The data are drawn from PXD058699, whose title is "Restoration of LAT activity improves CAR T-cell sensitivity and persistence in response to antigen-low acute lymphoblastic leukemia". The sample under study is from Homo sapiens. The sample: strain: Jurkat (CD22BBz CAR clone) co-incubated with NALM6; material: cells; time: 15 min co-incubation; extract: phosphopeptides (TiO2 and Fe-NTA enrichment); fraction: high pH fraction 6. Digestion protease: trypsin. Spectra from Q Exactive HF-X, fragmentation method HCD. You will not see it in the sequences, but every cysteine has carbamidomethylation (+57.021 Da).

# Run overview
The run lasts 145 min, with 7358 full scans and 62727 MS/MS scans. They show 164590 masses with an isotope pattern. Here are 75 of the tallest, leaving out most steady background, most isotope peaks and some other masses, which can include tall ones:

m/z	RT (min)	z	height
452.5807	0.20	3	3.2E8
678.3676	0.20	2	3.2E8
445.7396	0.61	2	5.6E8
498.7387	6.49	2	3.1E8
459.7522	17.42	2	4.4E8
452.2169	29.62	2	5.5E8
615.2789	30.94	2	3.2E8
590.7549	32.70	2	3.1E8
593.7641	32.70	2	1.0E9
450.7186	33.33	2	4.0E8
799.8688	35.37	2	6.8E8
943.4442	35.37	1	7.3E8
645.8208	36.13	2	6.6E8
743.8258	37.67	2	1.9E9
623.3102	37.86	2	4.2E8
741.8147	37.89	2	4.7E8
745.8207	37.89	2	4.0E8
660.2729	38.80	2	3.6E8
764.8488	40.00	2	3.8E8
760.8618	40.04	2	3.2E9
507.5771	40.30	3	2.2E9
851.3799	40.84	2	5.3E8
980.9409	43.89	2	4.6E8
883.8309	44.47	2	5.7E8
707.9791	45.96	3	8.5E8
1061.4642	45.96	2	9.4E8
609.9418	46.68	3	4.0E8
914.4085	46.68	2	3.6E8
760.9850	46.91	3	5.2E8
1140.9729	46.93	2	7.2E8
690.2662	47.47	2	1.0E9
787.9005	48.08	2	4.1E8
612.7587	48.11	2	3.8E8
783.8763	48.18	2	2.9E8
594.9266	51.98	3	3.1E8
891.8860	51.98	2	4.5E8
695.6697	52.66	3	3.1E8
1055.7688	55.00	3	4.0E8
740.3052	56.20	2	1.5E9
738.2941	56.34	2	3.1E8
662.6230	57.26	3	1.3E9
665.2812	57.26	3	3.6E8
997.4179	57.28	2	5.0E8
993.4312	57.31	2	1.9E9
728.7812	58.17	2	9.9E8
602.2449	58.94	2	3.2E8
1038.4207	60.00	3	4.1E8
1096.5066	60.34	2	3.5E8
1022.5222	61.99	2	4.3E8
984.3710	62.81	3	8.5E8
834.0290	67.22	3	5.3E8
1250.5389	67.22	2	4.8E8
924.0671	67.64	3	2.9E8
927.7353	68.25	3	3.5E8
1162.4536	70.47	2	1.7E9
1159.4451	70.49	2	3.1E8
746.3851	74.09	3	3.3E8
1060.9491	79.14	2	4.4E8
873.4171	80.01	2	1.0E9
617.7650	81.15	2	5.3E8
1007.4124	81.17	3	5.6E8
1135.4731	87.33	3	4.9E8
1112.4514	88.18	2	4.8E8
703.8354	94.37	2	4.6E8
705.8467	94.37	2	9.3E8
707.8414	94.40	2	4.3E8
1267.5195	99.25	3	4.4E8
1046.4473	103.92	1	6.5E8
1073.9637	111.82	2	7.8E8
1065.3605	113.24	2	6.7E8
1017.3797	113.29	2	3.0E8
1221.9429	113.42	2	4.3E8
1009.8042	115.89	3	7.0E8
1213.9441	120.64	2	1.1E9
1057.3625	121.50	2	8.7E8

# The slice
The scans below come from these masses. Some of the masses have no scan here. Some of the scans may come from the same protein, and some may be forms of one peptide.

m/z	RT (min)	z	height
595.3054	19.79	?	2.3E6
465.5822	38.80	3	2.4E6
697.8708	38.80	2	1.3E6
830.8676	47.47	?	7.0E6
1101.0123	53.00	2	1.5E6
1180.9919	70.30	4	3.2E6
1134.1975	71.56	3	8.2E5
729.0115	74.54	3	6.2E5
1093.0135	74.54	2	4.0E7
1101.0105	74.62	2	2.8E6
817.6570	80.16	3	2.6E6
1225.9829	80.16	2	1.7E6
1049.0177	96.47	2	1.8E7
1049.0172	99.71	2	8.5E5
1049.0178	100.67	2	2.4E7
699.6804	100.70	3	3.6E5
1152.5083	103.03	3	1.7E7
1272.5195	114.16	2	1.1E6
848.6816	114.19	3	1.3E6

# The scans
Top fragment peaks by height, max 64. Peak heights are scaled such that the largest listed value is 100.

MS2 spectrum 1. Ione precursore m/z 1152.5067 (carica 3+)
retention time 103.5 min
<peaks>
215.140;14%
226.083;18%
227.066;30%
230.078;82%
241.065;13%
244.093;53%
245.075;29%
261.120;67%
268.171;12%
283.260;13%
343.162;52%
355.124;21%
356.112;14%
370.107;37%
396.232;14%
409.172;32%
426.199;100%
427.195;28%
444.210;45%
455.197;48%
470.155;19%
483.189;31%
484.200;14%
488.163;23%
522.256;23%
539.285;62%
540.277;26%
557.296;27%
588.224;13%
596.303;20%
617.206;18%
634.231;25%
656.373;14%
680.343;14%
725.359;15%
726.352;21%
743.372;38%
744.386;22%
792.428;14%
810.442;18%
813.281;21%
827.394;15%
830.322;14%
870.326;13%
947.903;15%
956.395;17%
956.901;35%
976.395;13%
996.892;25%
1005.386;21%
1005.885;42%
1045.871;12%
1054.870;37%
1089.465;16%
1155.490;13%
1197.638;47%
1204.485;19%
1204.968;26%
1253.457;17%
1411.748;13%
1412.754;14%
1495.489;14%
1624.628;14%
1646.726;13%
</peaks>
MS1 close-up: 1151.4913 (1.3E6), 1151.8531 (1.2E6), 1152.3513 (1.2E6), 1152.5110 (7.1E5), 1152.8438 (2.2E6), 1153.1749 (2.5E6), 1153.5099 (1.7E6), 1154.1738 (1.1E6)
ID: DNLTLWTSDMQGDGEEQNK[+4.0251]EALQDVEDENQ
Match probability: 90%
Also possible: n/a
Annotation:
426.199,b4-H2O
230.078,b2
261.120,y2
539.285,b5-H2O
244.093,y2-NH3
343.162,b3
444.210,b4
743.372,b6
227.066,internal-ED-H2O
245.075,internal-ED
557.296,b5
634.231,y5
488.163,y4-NH3
726.352,b6-NH3
617.206,y5-NH3
1089.465,y9
725.359,b6-H2O
827.394,b7-NH3
215.140,internal-LT
830.322,y7-H2O
976.395,y8

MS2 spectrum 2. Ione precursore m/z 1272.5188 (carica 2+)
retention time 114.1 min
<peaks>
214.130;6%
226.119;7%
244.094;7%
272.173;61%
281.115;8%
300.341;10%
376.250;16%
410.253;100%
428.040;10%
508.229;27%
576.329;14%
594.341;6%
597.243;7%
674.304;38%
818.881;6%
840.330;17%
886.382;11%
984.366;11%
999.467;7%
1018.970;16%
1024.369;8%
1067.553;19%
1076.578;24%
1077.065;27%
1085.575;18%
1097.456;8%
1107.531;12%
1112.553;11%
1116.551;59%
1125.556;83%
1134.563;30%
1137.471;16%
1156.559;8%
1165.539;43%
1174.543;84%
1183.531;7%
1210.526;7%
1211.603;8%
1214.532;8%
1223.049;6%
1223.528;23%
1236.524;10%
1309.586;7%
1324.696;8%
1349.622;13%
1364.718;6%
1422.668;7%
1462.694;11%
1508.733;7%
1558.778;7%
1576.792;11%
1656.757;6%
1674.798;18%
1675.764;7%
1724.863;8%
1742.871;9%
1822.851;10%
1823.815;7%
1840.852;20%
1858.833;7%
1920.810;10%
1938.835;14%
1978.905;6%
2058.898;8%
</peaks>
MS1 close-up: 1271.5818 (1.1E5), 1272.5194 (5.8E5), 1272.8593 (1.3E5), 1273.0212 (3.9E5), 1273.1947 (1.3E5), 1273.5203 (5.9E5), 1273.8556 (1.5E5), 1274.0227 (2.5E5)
ID: GRLT[+79.9663]PS[+79.9663]PDIIVLS[+79.9663]DNEASS[+79.9663]PR
Match probability: 95%
Also possible: n/a
Annotation:
410.253,b4-H3PO4
272.173,y2
674.304,b6-H3PO4
508.229,b4
1223.528,parent-H3PO4 2+
1674.798,y15-H3PO4
840.330,y7
1137.471,y10-H3PO4
1938.835,y17-H3PO4
1349.622,y12-H3PO4
886.382,b8-H3PO4
1112.553,b10-H3PO4
1462.694,y13-H3PO4
984.366,b8
1236.524,y11-H3PO4
1097.456,b9
1324.696,b12-H3PO4
1024.369,y9-H3PO4
1211.603,b11-H3PO4
1210.526,b10
999.467,b9-H3PO4
1309.586,b11
1422.668,b12
597.243,y5
244.094,internal-NE
214.130,b2

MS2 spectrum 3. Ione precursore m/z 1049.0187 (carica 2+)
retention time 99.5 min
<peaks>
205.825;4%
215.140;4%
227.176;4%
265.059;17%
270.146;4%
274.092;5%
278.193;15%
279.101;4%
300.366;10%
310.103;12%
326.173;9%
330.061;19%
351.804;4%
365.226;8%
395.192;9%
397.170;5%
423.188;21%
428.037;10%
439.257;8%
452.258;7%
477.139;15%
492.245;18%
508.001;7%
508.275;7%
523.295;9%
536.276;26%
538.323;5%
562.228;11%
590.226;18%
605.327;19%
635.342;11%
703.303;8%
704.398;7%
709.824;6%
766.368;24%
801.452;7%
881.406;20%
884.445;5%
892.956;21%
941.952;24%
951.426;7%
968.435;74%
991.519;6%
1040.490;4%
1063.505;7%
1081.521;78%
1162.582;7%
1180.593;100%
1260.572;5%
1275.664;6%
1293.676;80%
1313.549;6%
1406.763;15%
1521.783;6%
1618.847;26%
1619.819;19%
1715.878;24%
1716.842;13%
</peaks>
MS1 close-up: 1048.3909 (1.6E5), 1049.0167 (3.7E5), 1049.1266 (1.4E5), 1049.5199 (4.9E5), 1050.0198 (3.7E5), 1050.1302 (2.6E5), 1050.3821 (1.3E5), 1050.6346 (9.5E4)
ID: LTPS[+79.9663]PDIIVLSDNEASSPR[+6.0201]
Match probability: 98%
Also possible: n/a
Annotation:
1180.593,y11
1293.676,y12
1081.521,y10
968.435,y9
1618.847,y15
941.952,y17 2+
892.956,y17-H3PO4 2+
881.406,y8
590.226,internal-PS[+79.9663]PDI
265.059,internal-PS[+79.9663]
278.193,y2
1406.763,y13
477.139,internal-PS[+79.9663]PD
326.173,internal-PDI
523.295,y5
703.303,internal-PS[+79.9663]PDII
365.226,y3
439.257,internal-PDII
452.258,y4
951.426,y9-NH3
1162.582,y11-H2O
1063.505,y10-H2O
1521.783,y14
1275.664,y12-H2O
538.323,internal-PDIIV
1040.490,parent-NH3 2+
227.176,internal-II
215.140,b2

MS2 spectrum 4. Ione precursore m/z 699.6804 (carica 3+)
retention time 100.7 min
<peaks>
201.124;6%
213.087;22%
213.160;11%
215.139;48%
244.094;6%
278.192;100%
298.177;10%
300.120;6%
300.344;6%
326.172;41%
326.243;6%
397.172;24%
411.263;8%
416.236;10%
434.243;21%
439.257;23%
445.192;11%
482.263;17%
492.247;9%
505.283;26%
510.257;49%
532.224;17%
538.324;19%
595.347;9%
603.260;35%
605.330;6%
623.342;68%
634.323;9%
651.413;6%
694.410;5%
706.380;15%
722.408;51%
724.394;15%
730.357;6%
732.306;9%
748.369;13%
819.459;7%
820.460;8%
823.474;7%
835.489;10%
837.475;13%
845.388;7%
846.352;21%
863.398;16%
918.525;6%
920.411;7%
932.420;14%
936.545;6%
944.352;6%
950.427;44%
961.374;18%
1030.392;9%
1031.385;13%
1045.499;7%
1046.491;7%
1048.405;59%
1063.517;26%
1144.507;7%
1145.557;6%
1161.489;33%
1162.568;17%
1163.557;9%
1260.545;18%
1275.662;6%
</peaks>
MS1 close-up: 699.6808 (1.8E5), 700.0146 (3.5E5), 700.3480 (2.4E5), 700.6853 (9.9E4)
ID: LTPSPDIIVLSDNEASS[+79.9663]PR[+6.0201]
Match probability: 98%
Also possible: n/a
Annotation:
278.192,y2
623.342,internal-PSPDII
1048.405,y9
510.257,internal-PSPDI
215.139,b2
950.427,y9-H3PO4
326.172,internal-PDI
603.260,y5
1161.489,y10
1063.517,y10-H3PO4
505.283,y5-H3PO4
397.172,internal-PSPD
439.257,internal-PDII
213.087,internal-PD
846.352,y7
434.243,y4-H3PO4
538.324,internal-PDIIV
961.374,y8
532.224,y4
863.398,y8-H3PO4
724.394,b7
706.380,b7-H2O
1031.385,y9-NH3
748.369,y7-H3PO4
837.475,b8
213.160,internal-IV
445.192,y3
634.323,y6-H3PO4
732.306,y6
1030.392,y9-H2O
820.460,b8-H2O isotope
819.459,b8-H2O
944.352,y8-NH3
936.545,b9
651.413,internal-PDIIVL
1275.662,y12-H3PO4
918.525,b9-H2O
201.124,internal-LS
326.243,internal-IIV
244.094,internal-NE
300.120,internal-SPD

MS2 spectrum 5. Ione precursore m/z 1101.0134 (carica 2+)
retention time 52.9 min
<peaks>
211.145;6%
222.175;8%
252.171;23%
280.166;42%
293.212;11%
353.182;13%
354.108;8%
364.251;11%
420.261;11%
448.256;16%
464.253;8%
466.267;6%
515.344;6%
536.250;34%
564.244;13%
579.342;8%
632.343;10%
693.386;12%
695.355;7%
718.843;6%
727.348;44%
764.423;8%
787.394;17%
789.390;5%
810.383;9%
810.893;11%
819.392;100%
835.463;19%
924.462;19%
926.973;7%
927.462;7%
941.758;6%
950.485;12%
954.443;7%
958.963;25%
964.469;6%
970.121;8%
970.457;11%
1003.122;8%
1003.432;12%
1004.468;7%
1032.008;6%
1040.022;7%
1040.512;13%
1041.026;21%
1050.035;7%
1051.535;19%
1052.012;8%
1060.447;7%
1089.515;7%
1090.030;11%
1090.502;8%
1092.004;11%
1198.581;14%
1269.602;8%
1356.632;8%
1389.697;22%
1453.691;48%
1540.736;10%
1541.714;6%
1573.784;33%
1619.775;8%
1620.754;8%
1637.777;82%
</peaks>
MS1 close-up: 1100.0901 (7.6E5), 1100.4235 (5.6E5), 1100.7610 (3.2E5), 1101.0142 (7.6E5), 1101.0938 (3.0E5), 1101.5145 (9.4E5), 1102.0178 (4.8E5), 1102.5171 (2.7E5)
ID: VSS[+79.9663]PLPSPSAM[+15.9949]TDAANSQAAAK[+4.0251]
Match probability: 90%
Also possible: VS[+79.9663]SPLPSPSAM[+15.9949]TDAANSQAAAK[+4.0251] (confidence 5%)
The doubt is over which residue is modified.
Annotation under the best match:
819.392,y17 2+
1637.777,y17
1453.691,y15
727.348,y15 2+
536.250,a5
1573.784,y17-CH4SO
958.963,y20-H3PO4 2+
1389.697,y15-CH4SO
1051.535,y11
924.462,y19 2+
835.463,y9
787.394,y17-CH4SO 2+
1198.581,y12
353.182,b4-H3PO4
564.244,b5
950.485,y10
693.386,y7
293.212,y3
1092.004,parent-H2O 2+
364.251,y4
1540.736,y16
810.383,y17-H2O 2+
1269.602,y13
1052.012,parent-H3PO4 2+
1620.754,y17-NH3
1356.632,y14
222.175,y2
354.108,b3
1619.775,y17-H2O
764.423,y8
579.342,y6
695.355,y15-CH4SO 2+
211.145,internal-PL
718.843,y15-NH3 2+
466.267,b5-H3PO4

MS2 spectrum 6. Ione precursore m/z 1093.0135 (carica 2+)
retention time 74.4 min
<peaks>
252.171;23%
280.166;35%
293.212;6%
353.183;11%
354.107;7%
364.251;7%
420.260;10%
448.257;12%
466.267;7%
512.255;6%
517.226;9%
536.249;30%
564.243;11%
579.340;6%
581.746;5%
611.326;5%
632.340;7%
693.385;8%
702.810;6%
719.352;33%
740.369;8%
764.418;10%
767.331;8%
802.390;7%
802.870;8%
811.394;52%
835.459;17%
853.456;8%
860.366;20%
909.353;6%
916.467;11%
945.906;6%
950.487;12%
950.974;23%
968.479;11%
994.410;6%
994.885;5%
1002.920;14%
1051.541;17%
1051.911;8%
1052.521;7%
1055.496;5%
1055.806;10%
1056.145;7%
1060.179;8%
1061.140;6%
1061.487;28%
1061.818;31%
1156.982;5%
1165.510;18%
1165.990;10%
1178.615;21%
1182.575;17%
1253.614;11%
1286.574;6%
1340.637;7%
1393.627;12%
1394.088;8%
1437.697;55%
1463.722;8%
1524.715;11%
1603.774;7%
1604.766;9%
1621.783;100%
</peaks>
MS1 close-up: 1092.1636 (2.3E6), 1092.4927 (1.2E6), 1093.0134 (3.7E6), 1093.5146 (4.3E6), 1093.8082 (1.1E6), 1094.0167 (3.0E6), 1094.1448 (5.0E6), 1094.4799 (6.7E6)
Against scan 5, the neutral mass is about 16.00 Da lighter. Shared peaks include scan 5's y3, y4, y6, y7, y8, y9, y10 and y11. Shifted by that mass, divided by the ion's charge: scan 5's y12 to 1182.575, y13 to 1253.614, y14 to 1340.637, y15 to 1437.697, y15 2+ to 719.352.
ID: VSS[+79.9663]PLPSPSAMTDAANSQAAAK[+4.0251]
Match probability: 95%
Also possible: n/a
Annotation:
1621.783,y17
1437.697,y15
811.394,y17 2+
719.352,y15 2+
536.249,a5
950.974,y20-H3PO4 2+
1182.575,y12
1051.541,y11
835.459,y9
950.487,y10
564.243,b5
916.467,y19 2+
1524.715,y16
1253.614,y13
353.183,b4-H3PO4
764.418,y8
1604.766,y17-NH3
693.385,y7
802.390,y17-H2O 2+
1603.774,y17-H2O
354.107,b3
1340.637,y14
364.251,y4
466.267,b5-H3PO4
293.212,y3
579.340,y6

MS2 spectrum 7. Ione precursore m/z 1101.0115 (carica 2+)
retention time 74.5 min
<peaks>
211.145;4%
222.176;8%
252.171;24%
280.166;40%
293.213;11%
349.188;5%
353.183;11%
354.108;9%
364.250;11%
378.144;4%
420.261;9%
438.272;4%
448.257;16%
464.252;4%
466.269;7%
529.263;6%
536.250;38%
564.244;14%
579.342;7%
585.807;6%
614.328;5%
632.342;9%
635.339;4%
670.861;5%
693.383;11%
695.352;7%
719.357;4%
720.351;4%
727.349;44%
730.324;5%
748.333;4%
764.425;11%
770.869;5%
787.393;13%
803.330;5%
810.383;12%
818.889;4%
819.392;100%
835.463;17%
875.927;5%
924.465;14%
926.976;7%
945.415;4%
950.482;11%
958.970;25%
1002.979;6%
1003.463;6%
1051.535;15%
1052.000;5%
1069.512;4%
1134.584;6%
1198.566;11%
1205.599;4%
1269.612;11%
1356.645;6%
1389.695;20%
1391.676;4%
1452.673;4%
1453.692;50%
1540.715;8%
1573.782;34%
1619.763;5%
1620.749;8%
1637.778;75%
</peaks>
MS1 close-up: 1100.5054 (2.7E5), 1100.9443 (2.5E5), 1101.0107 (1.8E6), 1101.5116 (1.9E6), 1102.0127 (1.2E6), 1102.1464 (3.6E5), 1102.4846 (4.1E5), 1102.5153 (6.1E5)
The same precursor as scan 5, but 22 min later. The peaks in common include scan 5's y13, y14, y15, y15 2+, y16, y17, y17 2+ and y19 2+.
ID: VSS[+79.9663]PLPSPSAM[+15.9949]TDAANSQAAAK[+4.0251]
Match probability: 95%
Also possible: n/a
Annotation:
819.392,y17 2+
1637.778,y17
1453.692,y15
727.349,y15 2+
536.250,a5
1573.782,y17-CH4SO
958.970,y20-H3PO4 2+
1389.695,y15-CH4SO
835.463,y9
1051.535,y11
564.244,b5
924.465,y19 2+
787.393,y17-CH4SO 2+
810.383,y17-H2O 2+
353.183,b4-H3PO4
293.213,y3
1198.566,y12
950.482,y10
764.425,y8
693.383,y7
364.250,y4
1269.612,y13
354.108,b3
1540.715,y16
222.176,y2
1620.749,y17-NH3
695.352,y15-CH4SO 2+
466.269,b5-H3PO4
579.342,y6
1356.645,y14
1003.463,b10
1619.763,y17-H2O
770.869,y16 2+
730.324,b7-H2O
875.927,y18 2+
748.333,b7
378.144,internal-S[+79.9663]PL
211.145,internal-PL

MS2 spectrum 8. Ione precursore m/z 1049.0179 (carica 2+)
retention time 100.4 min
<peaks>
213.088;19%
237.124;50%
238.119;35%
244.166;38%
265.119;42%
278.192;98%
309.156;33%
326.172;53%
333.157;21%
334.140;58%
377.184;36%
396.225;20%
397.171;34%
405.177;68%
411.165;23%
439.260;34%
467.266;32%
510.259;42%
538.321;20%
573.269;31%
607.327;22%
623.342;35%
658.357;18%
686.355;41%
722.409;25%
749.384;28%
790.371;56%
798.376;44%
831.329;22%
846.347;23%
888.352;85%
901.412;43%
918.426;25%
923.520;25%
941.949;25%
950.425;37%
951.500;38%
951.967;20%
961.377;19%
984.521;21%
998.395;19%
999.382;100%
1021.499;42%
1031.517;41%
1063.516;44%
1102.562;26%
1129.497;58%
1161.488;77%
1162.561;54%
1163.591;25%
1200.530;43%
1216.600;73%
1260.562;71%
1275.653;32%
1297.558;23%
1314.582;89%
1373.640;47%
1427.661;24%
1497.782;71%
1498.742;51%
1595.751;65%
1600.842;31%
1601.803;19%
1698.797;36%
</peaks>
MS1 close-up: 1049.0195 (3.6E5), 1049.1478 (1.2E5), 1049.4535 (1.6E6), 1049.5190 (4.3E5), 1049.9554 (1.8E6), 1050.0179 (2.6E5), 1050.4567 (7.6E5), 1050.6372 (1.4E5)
The same neutral mass as scan 4, in a different charge state and at about the same time. The peaks in common include that scan's y2, y7, y8 and y10.
ID: LTPSPDIIVLSDNEASS[+79.9663]PR[+6.0201]
Match probability: 90%
Also possible: LTPSPDIIVLSDNEAS[+79.9663]SPR[+6.0201] (confidence 10%)
The doubt is over which residue is modified.
Annotation under the best match:
278.192,y2
1161.488,y10
1260.562,y11
326.172,internal-PDI
1373.640,y12
1063.516,y10-H3PO4
510.259,internal-PSPDI
950.425,y9-H3PO4
1698.797,y15
623.342,internal-PSPDII
397.171,internal-PSPD
1275.653,y12-H3PO4
1600.842,y15-H3PO4
941.949,y17 2+
846.347,y7
538.321,internal-PDIIV
961.377,y8

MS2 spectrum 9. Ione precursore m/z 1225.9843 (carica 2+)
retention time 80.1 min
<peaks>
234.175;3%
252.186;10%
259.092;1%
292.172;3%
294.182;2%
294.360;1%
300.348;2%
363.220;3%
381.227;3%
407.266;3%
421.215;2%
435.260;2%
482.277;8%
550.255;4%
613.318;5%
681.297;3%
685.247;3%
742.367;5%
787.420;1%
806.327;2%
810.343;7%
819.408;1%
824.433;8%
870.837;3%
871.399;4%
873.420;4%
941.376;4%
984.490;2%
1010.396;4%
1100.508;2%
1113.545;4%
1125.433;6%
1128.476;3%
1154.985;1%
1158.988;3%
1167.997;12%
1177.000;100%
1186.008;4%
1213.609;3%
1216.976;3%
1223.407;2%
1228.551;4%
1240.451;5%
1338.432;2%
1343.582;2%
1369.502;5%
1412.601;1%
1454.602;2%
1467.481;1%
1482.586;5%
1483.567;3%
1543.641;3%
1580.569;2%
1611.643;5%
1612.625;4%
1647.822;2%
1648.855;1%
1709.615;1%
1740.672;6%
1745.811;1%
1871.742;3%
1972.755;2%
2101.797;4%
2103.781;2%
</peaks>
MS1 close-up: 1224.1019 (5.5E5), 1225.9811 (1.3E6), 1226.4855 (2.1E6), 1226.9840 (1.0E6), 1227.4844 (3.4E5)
ID: R[+6.0201]EEEMEMS[+79.9663]DDEIEEMTETK[+4.0251]
Match probability: 99%
Also possible: n/a
Annotation:
1177.000,parent-H3PO4 2+
252.186,y2
482.277,y4
810.343,b6
1125.433,b9-H3PO4
1740.672,b14-H3PO4
1482.586,b12-H3PO4
613.318,y5
1611.643,b13-H3PO4
742.367,y6
1369.502,b11-H3PO4
1240.451,b10-H3PO4
871.399,y7
2101.797,b17-H3PO4
1010.396,b8-H3PO4
1228.551,y10
941.376,b7
550.255,b4
1113.545,y9
363.220,y3-H2O
1871.742,b15-H3PO4
681.297,b5
381.227,y3
685.247,b11-H3PO4 2+
1543.641,y13-H3PO4
292.172,b2
870.837,b14-H3PO4 2+
234.175,y2-H2O
1216.976,parent-H2O 2+
421.215,b3
1343.582,y11
984.490,y8
806.327,b13-H3PO4 2+
1338.432,b10
1580.569,b12
1223.407,b9
1972.755,b16-H3PO4
1467.481,b11
1412.601,y12-H3PO4
1709.615,b13
259.092,internal-EE

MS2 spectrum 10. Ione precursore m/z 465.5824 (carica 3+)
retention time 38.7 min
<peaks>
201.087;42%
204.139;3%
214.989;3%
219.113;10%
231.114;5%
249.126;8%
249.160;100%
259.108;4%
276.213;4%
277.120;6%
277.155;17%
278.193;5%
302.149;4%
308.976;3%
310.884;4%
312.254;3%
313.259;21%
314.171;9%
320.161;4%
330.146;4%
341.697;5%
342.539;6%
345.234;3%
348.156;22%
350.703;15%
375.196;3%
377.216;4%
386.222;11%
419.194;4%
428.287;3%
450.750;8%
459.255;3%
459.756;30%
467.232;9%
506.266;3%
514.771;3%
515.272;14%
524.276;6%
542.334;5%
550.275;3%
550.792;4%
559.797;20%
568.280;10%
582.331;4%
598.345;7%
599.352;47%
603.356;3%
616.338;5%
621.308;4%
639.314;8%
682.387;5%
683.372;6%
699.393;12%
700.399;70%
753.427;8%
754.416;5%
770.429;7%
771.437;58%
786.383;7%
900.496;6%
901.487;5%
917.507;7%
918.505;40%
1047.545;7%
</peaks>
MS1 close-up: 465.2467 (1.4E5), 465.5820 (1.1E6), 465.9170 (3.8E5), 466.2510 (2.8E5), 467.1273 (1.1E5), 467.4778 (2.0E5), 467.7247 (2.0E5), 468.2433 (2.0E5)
ID: YLAEFATGNDR[+6.0201]K[+4.0251]
Match probability: 99%
Also possible: n/a
Annotation:
249.160,a2
700.399,y6
771.437,y7
599.352,y5
201.087,internal-AE
918.505,y8
459.756,y8 2+
348.156,internal-AEF
313.259,y2
559.797,y10 2+
277.155,b2
350.703,y6 2+
515.272,y9-H2O 2+
386.222,y7 2+
219.113,internal-FA
314.171,internal-LAE
753.427,y7-H2O
249.126,internal-EF-CO
450.750,y8-H2O 2+
1047.545,y9
683.372,y6-NH3
524.276,y9 2+
277.120,internal-EF
900.496,y8-H2O
542.334,y4
616.338,y11 2+
341.697,y6-H2O 2+
754.416,y7-NH3
901.487,y8-NH3
682.387,y6-H2O
419.194,internal-AEFA
259.108,internal-EF-H2O
377.216,y7-H2O 2+
550.792,y10-H2O 2+
302.149,internal-FAT-H2O
320.161,internal-FAT
330.146,internal-AEF-H2O
428.287,y3

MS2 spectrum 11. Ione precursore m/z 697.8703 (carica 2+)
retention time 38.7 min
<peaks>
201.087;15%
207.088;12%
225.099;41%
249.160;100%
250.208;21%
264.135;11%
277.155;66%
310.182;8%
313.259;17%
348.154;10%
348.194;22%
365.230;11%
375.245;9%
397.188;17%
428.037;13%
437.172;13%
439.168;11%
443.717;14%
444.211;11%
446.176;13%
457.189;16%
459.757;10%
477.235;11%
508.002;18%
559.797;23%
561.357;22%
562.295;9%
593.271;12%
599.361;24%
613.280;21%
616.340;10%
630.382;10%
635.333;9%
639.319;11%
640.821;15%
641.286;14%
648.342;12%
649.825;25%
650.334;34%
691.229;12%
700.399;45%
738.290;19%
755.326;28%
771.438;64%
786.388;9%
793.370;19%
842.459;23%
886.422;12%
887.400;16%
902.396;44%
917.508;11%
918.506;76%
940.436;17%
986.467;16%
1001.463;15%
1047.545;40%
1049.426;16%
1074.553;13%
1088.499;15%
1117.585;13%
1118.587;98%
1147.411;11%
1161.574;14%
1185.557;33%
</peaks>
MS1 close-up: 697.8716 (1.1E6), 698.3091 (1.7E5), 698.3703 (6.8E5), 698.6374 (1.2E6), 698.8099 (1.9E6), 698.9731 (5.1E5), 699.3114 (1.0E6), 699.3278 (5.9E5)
The same neutral mass as scan 10, at another charge and at about the same time. Recurring here: scan 10's y2, y6, y7, y8, y8 2+, y9, y10 2+ and y11 2+.
ID: YLAEFATGNDR[+6.0201]K[+4.0251]
Match probability: 99%
Also possible: n/a
Annotation:
249.160,a2
1118.587,y10
918.506,y8
277.155,b2
771.438,y7
700.399,y6
1047.545,y9
559.797,y10 2+
348.194,b3
313.259,y2
201.087,internal-AE
477.235,b4
616.340,y11 2+
459.757,y8 2+
348.154,internal-AEF

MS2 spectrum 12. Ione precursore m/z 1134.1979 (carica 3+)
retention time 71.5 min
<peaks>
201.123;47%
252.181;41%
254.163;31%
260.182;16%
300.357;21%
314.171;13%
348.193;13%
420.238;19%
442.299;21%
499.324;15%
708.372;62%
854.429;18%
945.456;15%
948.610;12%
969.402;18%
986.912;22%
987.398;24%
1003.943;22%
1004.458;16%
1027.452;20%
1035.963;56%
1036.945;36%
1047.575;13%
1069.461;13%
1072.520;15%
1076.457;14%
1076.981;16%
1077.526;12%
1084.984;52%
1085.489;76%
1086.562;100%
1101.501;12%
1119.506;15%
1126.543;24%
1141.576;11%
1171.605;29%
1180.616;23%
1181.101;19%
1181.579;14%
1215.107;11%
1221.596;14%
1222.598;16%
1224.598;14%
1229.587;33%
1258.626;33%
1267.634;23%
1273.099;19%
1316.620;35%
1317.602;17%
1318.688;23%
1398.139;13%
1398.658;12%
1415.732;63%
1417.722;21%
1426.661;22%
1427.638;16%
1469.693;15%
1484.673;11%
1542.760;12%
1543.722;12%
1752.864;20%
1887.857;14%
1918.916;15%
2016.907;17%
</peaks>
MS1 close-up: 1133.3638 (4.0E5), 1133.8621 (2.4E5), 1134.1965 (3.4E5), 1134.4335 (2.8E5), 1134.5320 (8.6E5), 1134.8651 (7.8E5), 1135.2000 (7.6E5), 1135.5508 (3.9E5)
ID: TVFSNGYSSPSMR[+6.0201]PDVSS[+79.9663]PPSSSSTATTGPPPK[+4.0251]
Match probability: 40%
Also possible: TVFSNGYSSPS[+79.9663]MR[+6.0201]PDVSSPPSSSSTATTGPPPK[+4.0251] (confidence 30%); TVFSNGYSSPSMR[+6.0201]PDVS[+79.9663]SPPSSSSTATTGPPPK[+4.0251] (confidence 15%)
The doubt is over which residue is modified.
Annotation under the best match:
1415.732,y15
708.372,y15 2+
201.123,b2
1316.620,y26 2+
1229.587,y24 2+
1318.688,y14
1180.616,y24-H3PO4 2+
1267.634,y26-H3PO4 2+
1426.661,y28 2+
442.299,y4
1273.099,y25 2+
499.324,y5
1887.857,b18-H3PO4
1047.575,y11
1398.139,y27 2+
348.193,b3

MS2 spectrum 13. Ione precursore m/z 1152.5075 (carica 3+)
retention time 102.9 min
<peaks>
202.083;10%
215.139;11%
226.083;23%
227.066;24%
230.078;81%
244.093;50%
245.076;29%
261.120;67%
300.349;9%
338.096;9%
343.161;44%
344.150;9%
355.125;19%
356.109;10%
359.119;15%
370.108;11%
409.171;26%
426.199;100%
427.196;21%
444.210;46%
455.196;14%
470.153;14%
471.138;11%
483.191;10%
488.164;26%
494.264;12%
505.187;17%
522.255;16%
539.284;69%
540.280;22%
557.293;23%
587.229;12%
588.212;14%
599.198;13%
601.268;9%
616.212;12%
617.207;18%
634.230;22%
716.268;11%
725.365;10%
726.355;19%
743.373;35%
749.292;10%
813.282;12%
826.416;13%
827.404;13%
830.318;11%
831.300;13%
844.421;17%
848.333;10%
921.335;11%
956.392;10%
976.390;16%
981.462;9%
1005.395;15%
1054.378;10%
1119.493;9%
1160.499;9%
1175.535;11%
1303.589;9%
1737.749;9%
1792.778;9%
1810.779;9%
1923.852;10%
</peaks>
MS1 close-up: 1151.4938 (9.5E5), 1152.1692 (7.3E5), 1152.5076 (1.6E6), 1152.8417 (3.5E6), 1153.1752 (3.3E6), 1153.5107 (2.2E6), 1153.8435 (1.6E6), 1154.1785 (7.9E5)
The same precursor as scan 1. Recurring here: scan 1's b2, b3, b4, b5, b6, y2, y5 and y8.
ID: DNLTLWTSDMQGDGEEQNK[+4.0251]EALQDVEDENQ
Match probability: 90%
Also possible: n/a
Annotation:
426.199,b4-H2O
230.078,b2
539.284,b5-H2O
261.120,y2
244.093,y2-NH3
444.210,b4
343.161,b3
743.373,b6
245.076,internal-ED
488.164,y4-NH3
227.066,internal-ED-H2O
557.293,b5
634.230,y5
617.207,y5-NH3
844.421,b7
505.187,y4
976.390,y8
359.119,internal-DEN
831.300,y7-NH3
826.416,b7-H2O
215.139,internal-LT
830.318,y7-H2O
716.268,y6-NH3
725.365,b6-H2O
848.333,y7
202.083,a2
1160.499,y10

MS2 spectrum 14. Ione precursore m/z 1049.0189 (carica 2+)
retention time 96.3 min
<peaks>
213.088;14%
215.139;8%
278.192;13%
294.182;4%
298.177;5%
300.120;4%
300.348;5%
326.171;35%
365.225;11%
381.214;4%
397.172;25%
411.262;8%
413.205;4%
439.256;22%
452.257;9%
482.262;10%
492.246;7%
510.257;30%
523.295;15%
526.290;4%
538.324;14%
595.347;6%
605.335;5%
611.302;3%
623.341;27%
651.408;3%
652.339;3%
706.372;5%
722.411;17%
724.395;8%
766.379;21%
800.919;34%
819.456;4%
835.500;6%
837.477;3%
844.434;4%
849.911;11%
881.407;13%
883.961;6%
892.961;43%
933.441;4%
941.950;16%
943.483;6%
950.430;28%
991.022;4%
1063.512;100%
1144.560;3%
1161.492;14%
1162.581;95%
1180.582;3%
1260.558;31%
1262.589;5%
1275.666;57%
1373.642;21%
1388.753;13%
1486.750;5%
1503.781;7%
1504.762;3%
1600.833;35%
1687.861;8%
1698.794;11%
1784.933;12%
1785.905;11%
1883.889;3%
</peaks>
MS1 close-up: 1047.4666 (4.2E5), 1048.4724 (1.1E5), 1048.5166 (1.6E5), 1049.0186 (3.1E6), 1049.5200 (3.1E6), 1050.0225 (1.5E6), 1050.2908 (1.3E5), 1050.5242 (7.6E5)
The same precursor as scan 3, but 3 min earlier. A modification may sit on another residue here, which would move the fragments between the two sites. The peaks in common include that scan's b2, y2, y3, y4, y5, y8 and y17 2+.
ID: LTPSPDIIVLS[+79.9663]DNEASSPR[+6.0201]
Match probability: 99%
Also possible: n/a
Annotation:
1063.512,y10-H3PO4
1162.581,y11-H3PO4
1275.666,y12-H3PO4
892.961,y17-H3PO4 2+
326.171,internal-PDI
1600.833,y15-H3PO4
800.919,y15-H3PO4 2+
1260.558,y11
510.257,internal-PSPDI
950.430,y9-H3PO4
623.341,internal-PSPDII
397.172,internal-PSPD
439.256,internal-PDII
1373.642,y12
766.379,y7
941.950,y17 2+
523.295,y5
1161.492,y10
213.088,internal-PD
538.324,internal-PDIIV
1388.753,y13-H3PO4
278.192,y2
881.407,y8
1784.933,y17-H3PO4
365.225,y3
849.911,y15 2+
1698.794,y15
452.257,y4
215.139,b2
724.395,b7
1687.861,y16-H3PO4
1503.781,y14-H3PO4
943.483,y18-H3PO4 2+
706.372,b7-H2O
819.456,b8-H2O
413.205,internal-SPDI
294.182,b3-H2O
381.214,b4-H2O
300.120,internal-SPD
844.434,y16-H3PO4 2+
933.441,y17-NH3 2+
652.339,y6
837.477,b8
651.408,internal-PDIIVL
611.302,b6

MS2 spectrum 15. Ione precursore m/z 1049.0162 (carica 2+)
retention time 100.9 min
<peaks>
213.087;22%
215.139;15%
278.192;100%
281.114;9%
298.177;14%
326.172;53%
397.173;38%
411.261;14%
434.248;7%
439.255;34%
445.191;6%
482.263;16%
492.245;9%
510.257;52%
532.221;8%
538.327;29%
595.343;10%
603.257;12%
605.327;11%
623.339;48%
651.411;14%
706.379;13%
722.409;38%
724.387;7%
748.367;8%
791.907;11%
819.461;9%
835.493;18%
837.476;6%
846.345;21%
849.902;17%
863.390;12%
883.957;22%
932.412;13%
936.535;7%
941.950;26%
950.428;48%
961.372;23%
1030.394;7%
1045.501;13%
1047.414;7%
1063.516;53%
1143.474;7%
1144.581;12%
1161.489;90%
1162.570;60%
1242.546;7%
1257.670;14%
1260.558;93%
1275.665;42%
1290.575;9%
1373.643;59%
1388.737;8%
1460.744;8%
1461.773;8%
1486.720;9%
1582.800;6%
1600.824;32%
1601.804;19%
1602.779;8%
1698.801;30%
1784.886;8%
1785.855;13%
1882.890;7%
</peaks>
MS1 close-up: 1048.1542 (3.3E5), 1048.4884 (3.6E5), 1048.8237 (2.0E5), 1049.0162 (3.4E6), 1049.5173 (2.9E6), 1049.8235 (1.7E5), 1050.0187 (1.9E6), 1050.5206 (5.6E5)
Same neutral mass as scan 4, in a different charge state and at about the same time. Shared peaks include scan 4's b9, y2, y3, y4, y5, y7, y8 and y10.
ID: LTPSPDIIVLSDNEASS[+79.9663]PR[+6.0201]
Match probability: 98%
Also possible: n/a
Annotation:
278.192,y2
1260.558,y11
1161.489,y10
1162.570,y11-H3PO4
1373.643,y12
326.172,internal-PDI
1063.516,y10-H3PO4
510.257,internal-PSPDI
950.428,y9-H3PO4
623.339,internal-PSPDII
1275.665,y12-H3PO4
397.173,internal-PSPD
439.255,internal-PDII
1600.824,y15-H3PO4
1698.801,y15
538.327,internal-PDIIV
941.950,y17 2+
961.372,y8
213.087,internal-PD
846.345,y7
849.902,y15 2+
215.139,b2
651.411,internal-PDIIVL
706.379,b7-H2O
603.257,y5
863.390,y8-H3PO4
1486.720,y13
819.461,b8-H2O
748.367,y7-H3PO4
1388.737,y13-H3PO4
532.221,y4
434.248,y4-H3PO4
1030.394,y9-H2O
1143.474,y10-H2O
724.387,b7
1242.546,y11-H2O
936.535,b9
1882.890,y17
445.191,y3
837.476,b8

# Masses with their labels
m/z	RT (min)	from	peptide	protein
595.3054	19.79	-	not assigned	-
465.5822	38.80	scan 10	YLAEFATGNDR[+6.0201]K[+4.0251]	YWHAE
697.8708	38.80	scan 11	YLAEFATGNDR[+6.0201]K[+4.0251]	YWHAE
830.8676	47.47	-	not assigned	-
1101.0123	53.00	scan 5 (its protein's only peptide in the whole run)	VSS[+79.9663]PLPSPSAM[+15.9949]TDAANSQAAAK[+4.0251] (site uncertain)	GATAD2B (rests on one peptide)
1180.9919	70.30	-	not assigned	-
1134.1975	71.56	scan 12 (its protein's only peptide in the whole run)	TVFSNGYSSPSMR[+6.0201]PDVSS[+79.9663]PPSSSSTATTGPPPK[+4.0251] (site uncertain)	NR3C1 (rests on one peptide)
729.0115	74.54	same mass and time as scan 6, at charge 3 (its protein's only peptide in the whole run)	VSS[+79.9663]PLPSPSAMTDAANSQAAAK[+4.0251]	GATAD2B (rests on one peptide)
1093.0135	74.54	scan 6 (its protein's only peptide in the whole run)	VSS[+79.9663]PLPSPSAMTDAANSQAAAK[+4.0251]	GATAD2B (rests on one peptide)
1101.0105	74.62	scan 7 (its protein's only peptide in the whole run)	VSS[+79.9663]PLPSPSAM[+15.9949]TDAANSQAAAK[+4.0251]	GATAD2B (rests on one peptide)
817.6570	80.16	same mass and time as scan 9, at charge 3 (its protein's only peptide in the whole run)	R[+6.0201]EEEMEMS[+79.9663]DDEIEEMTETK[+4.0251]	ENOX2 (rests on one peptide)
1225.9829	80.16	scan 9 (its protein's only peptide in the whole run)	R[+6.0201]EEEMEMS[+79.9663]DDEIEEMTETK[+4.0251]	ENOX2 (rests on one peptide)
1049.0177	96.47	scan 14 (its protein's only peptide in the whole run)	LTPSPDIIVLS[+79.9663]DNEASSPR[+6.0201]	GATAD2B (rests on one peptide)
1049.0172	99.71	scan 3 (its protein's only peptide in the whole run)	LTPS[+79.9663]PDIIVLSDNEASSPR[+6.0201]	GATAD2B (rests on one peptide)
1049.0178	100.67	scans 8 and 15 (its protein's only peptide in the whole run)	LTPSPDIIVLSDNEASS[+79.9663]PR[+6.0201]	GATAD2B (rests on one peptide)
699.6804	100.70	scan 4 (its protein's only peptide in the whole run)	LTPSPDIIVLSDNEASS[+79.9663]PR[+6.0201]	GATAD2B (rests on one peptide)
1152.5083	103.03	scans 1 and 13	DNLTLWTSDMQGDGEEQNK[+4.0251]EALQDVEDENQ	YWHAE
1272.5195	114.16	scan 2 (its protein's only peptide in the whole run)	GRLT[+79.9663]PS[+79.9663]PDIIVLS[+79.9663]DNEASS[+79.9663]PR	GATAD2B (rests on one peptide)
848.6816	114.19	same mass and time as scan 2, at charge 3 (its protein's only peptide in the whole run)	GRLT[+79.9663]PS[+79.9663]PDIIVLS[+79.9663]DNEASS[+79.9663]PR	GATAD2B (rests on one peptide)

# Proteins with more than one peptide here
- Scans 1, 10, 11 and 13: 2 peptides of 14-3-3 protein epsilon (YWHAE, P62258). These scans cover residues 131-142 and 226-255 of its 255 residues.
- Scans 2, 3, 4, 5, 6, 7, 8, 14 and 15: 3 peptides of Transcriptional repressor p66-beta (GATAD2B, Q8WXI9). These scans cover residues 117-137 and 332-353 of its 593 residues.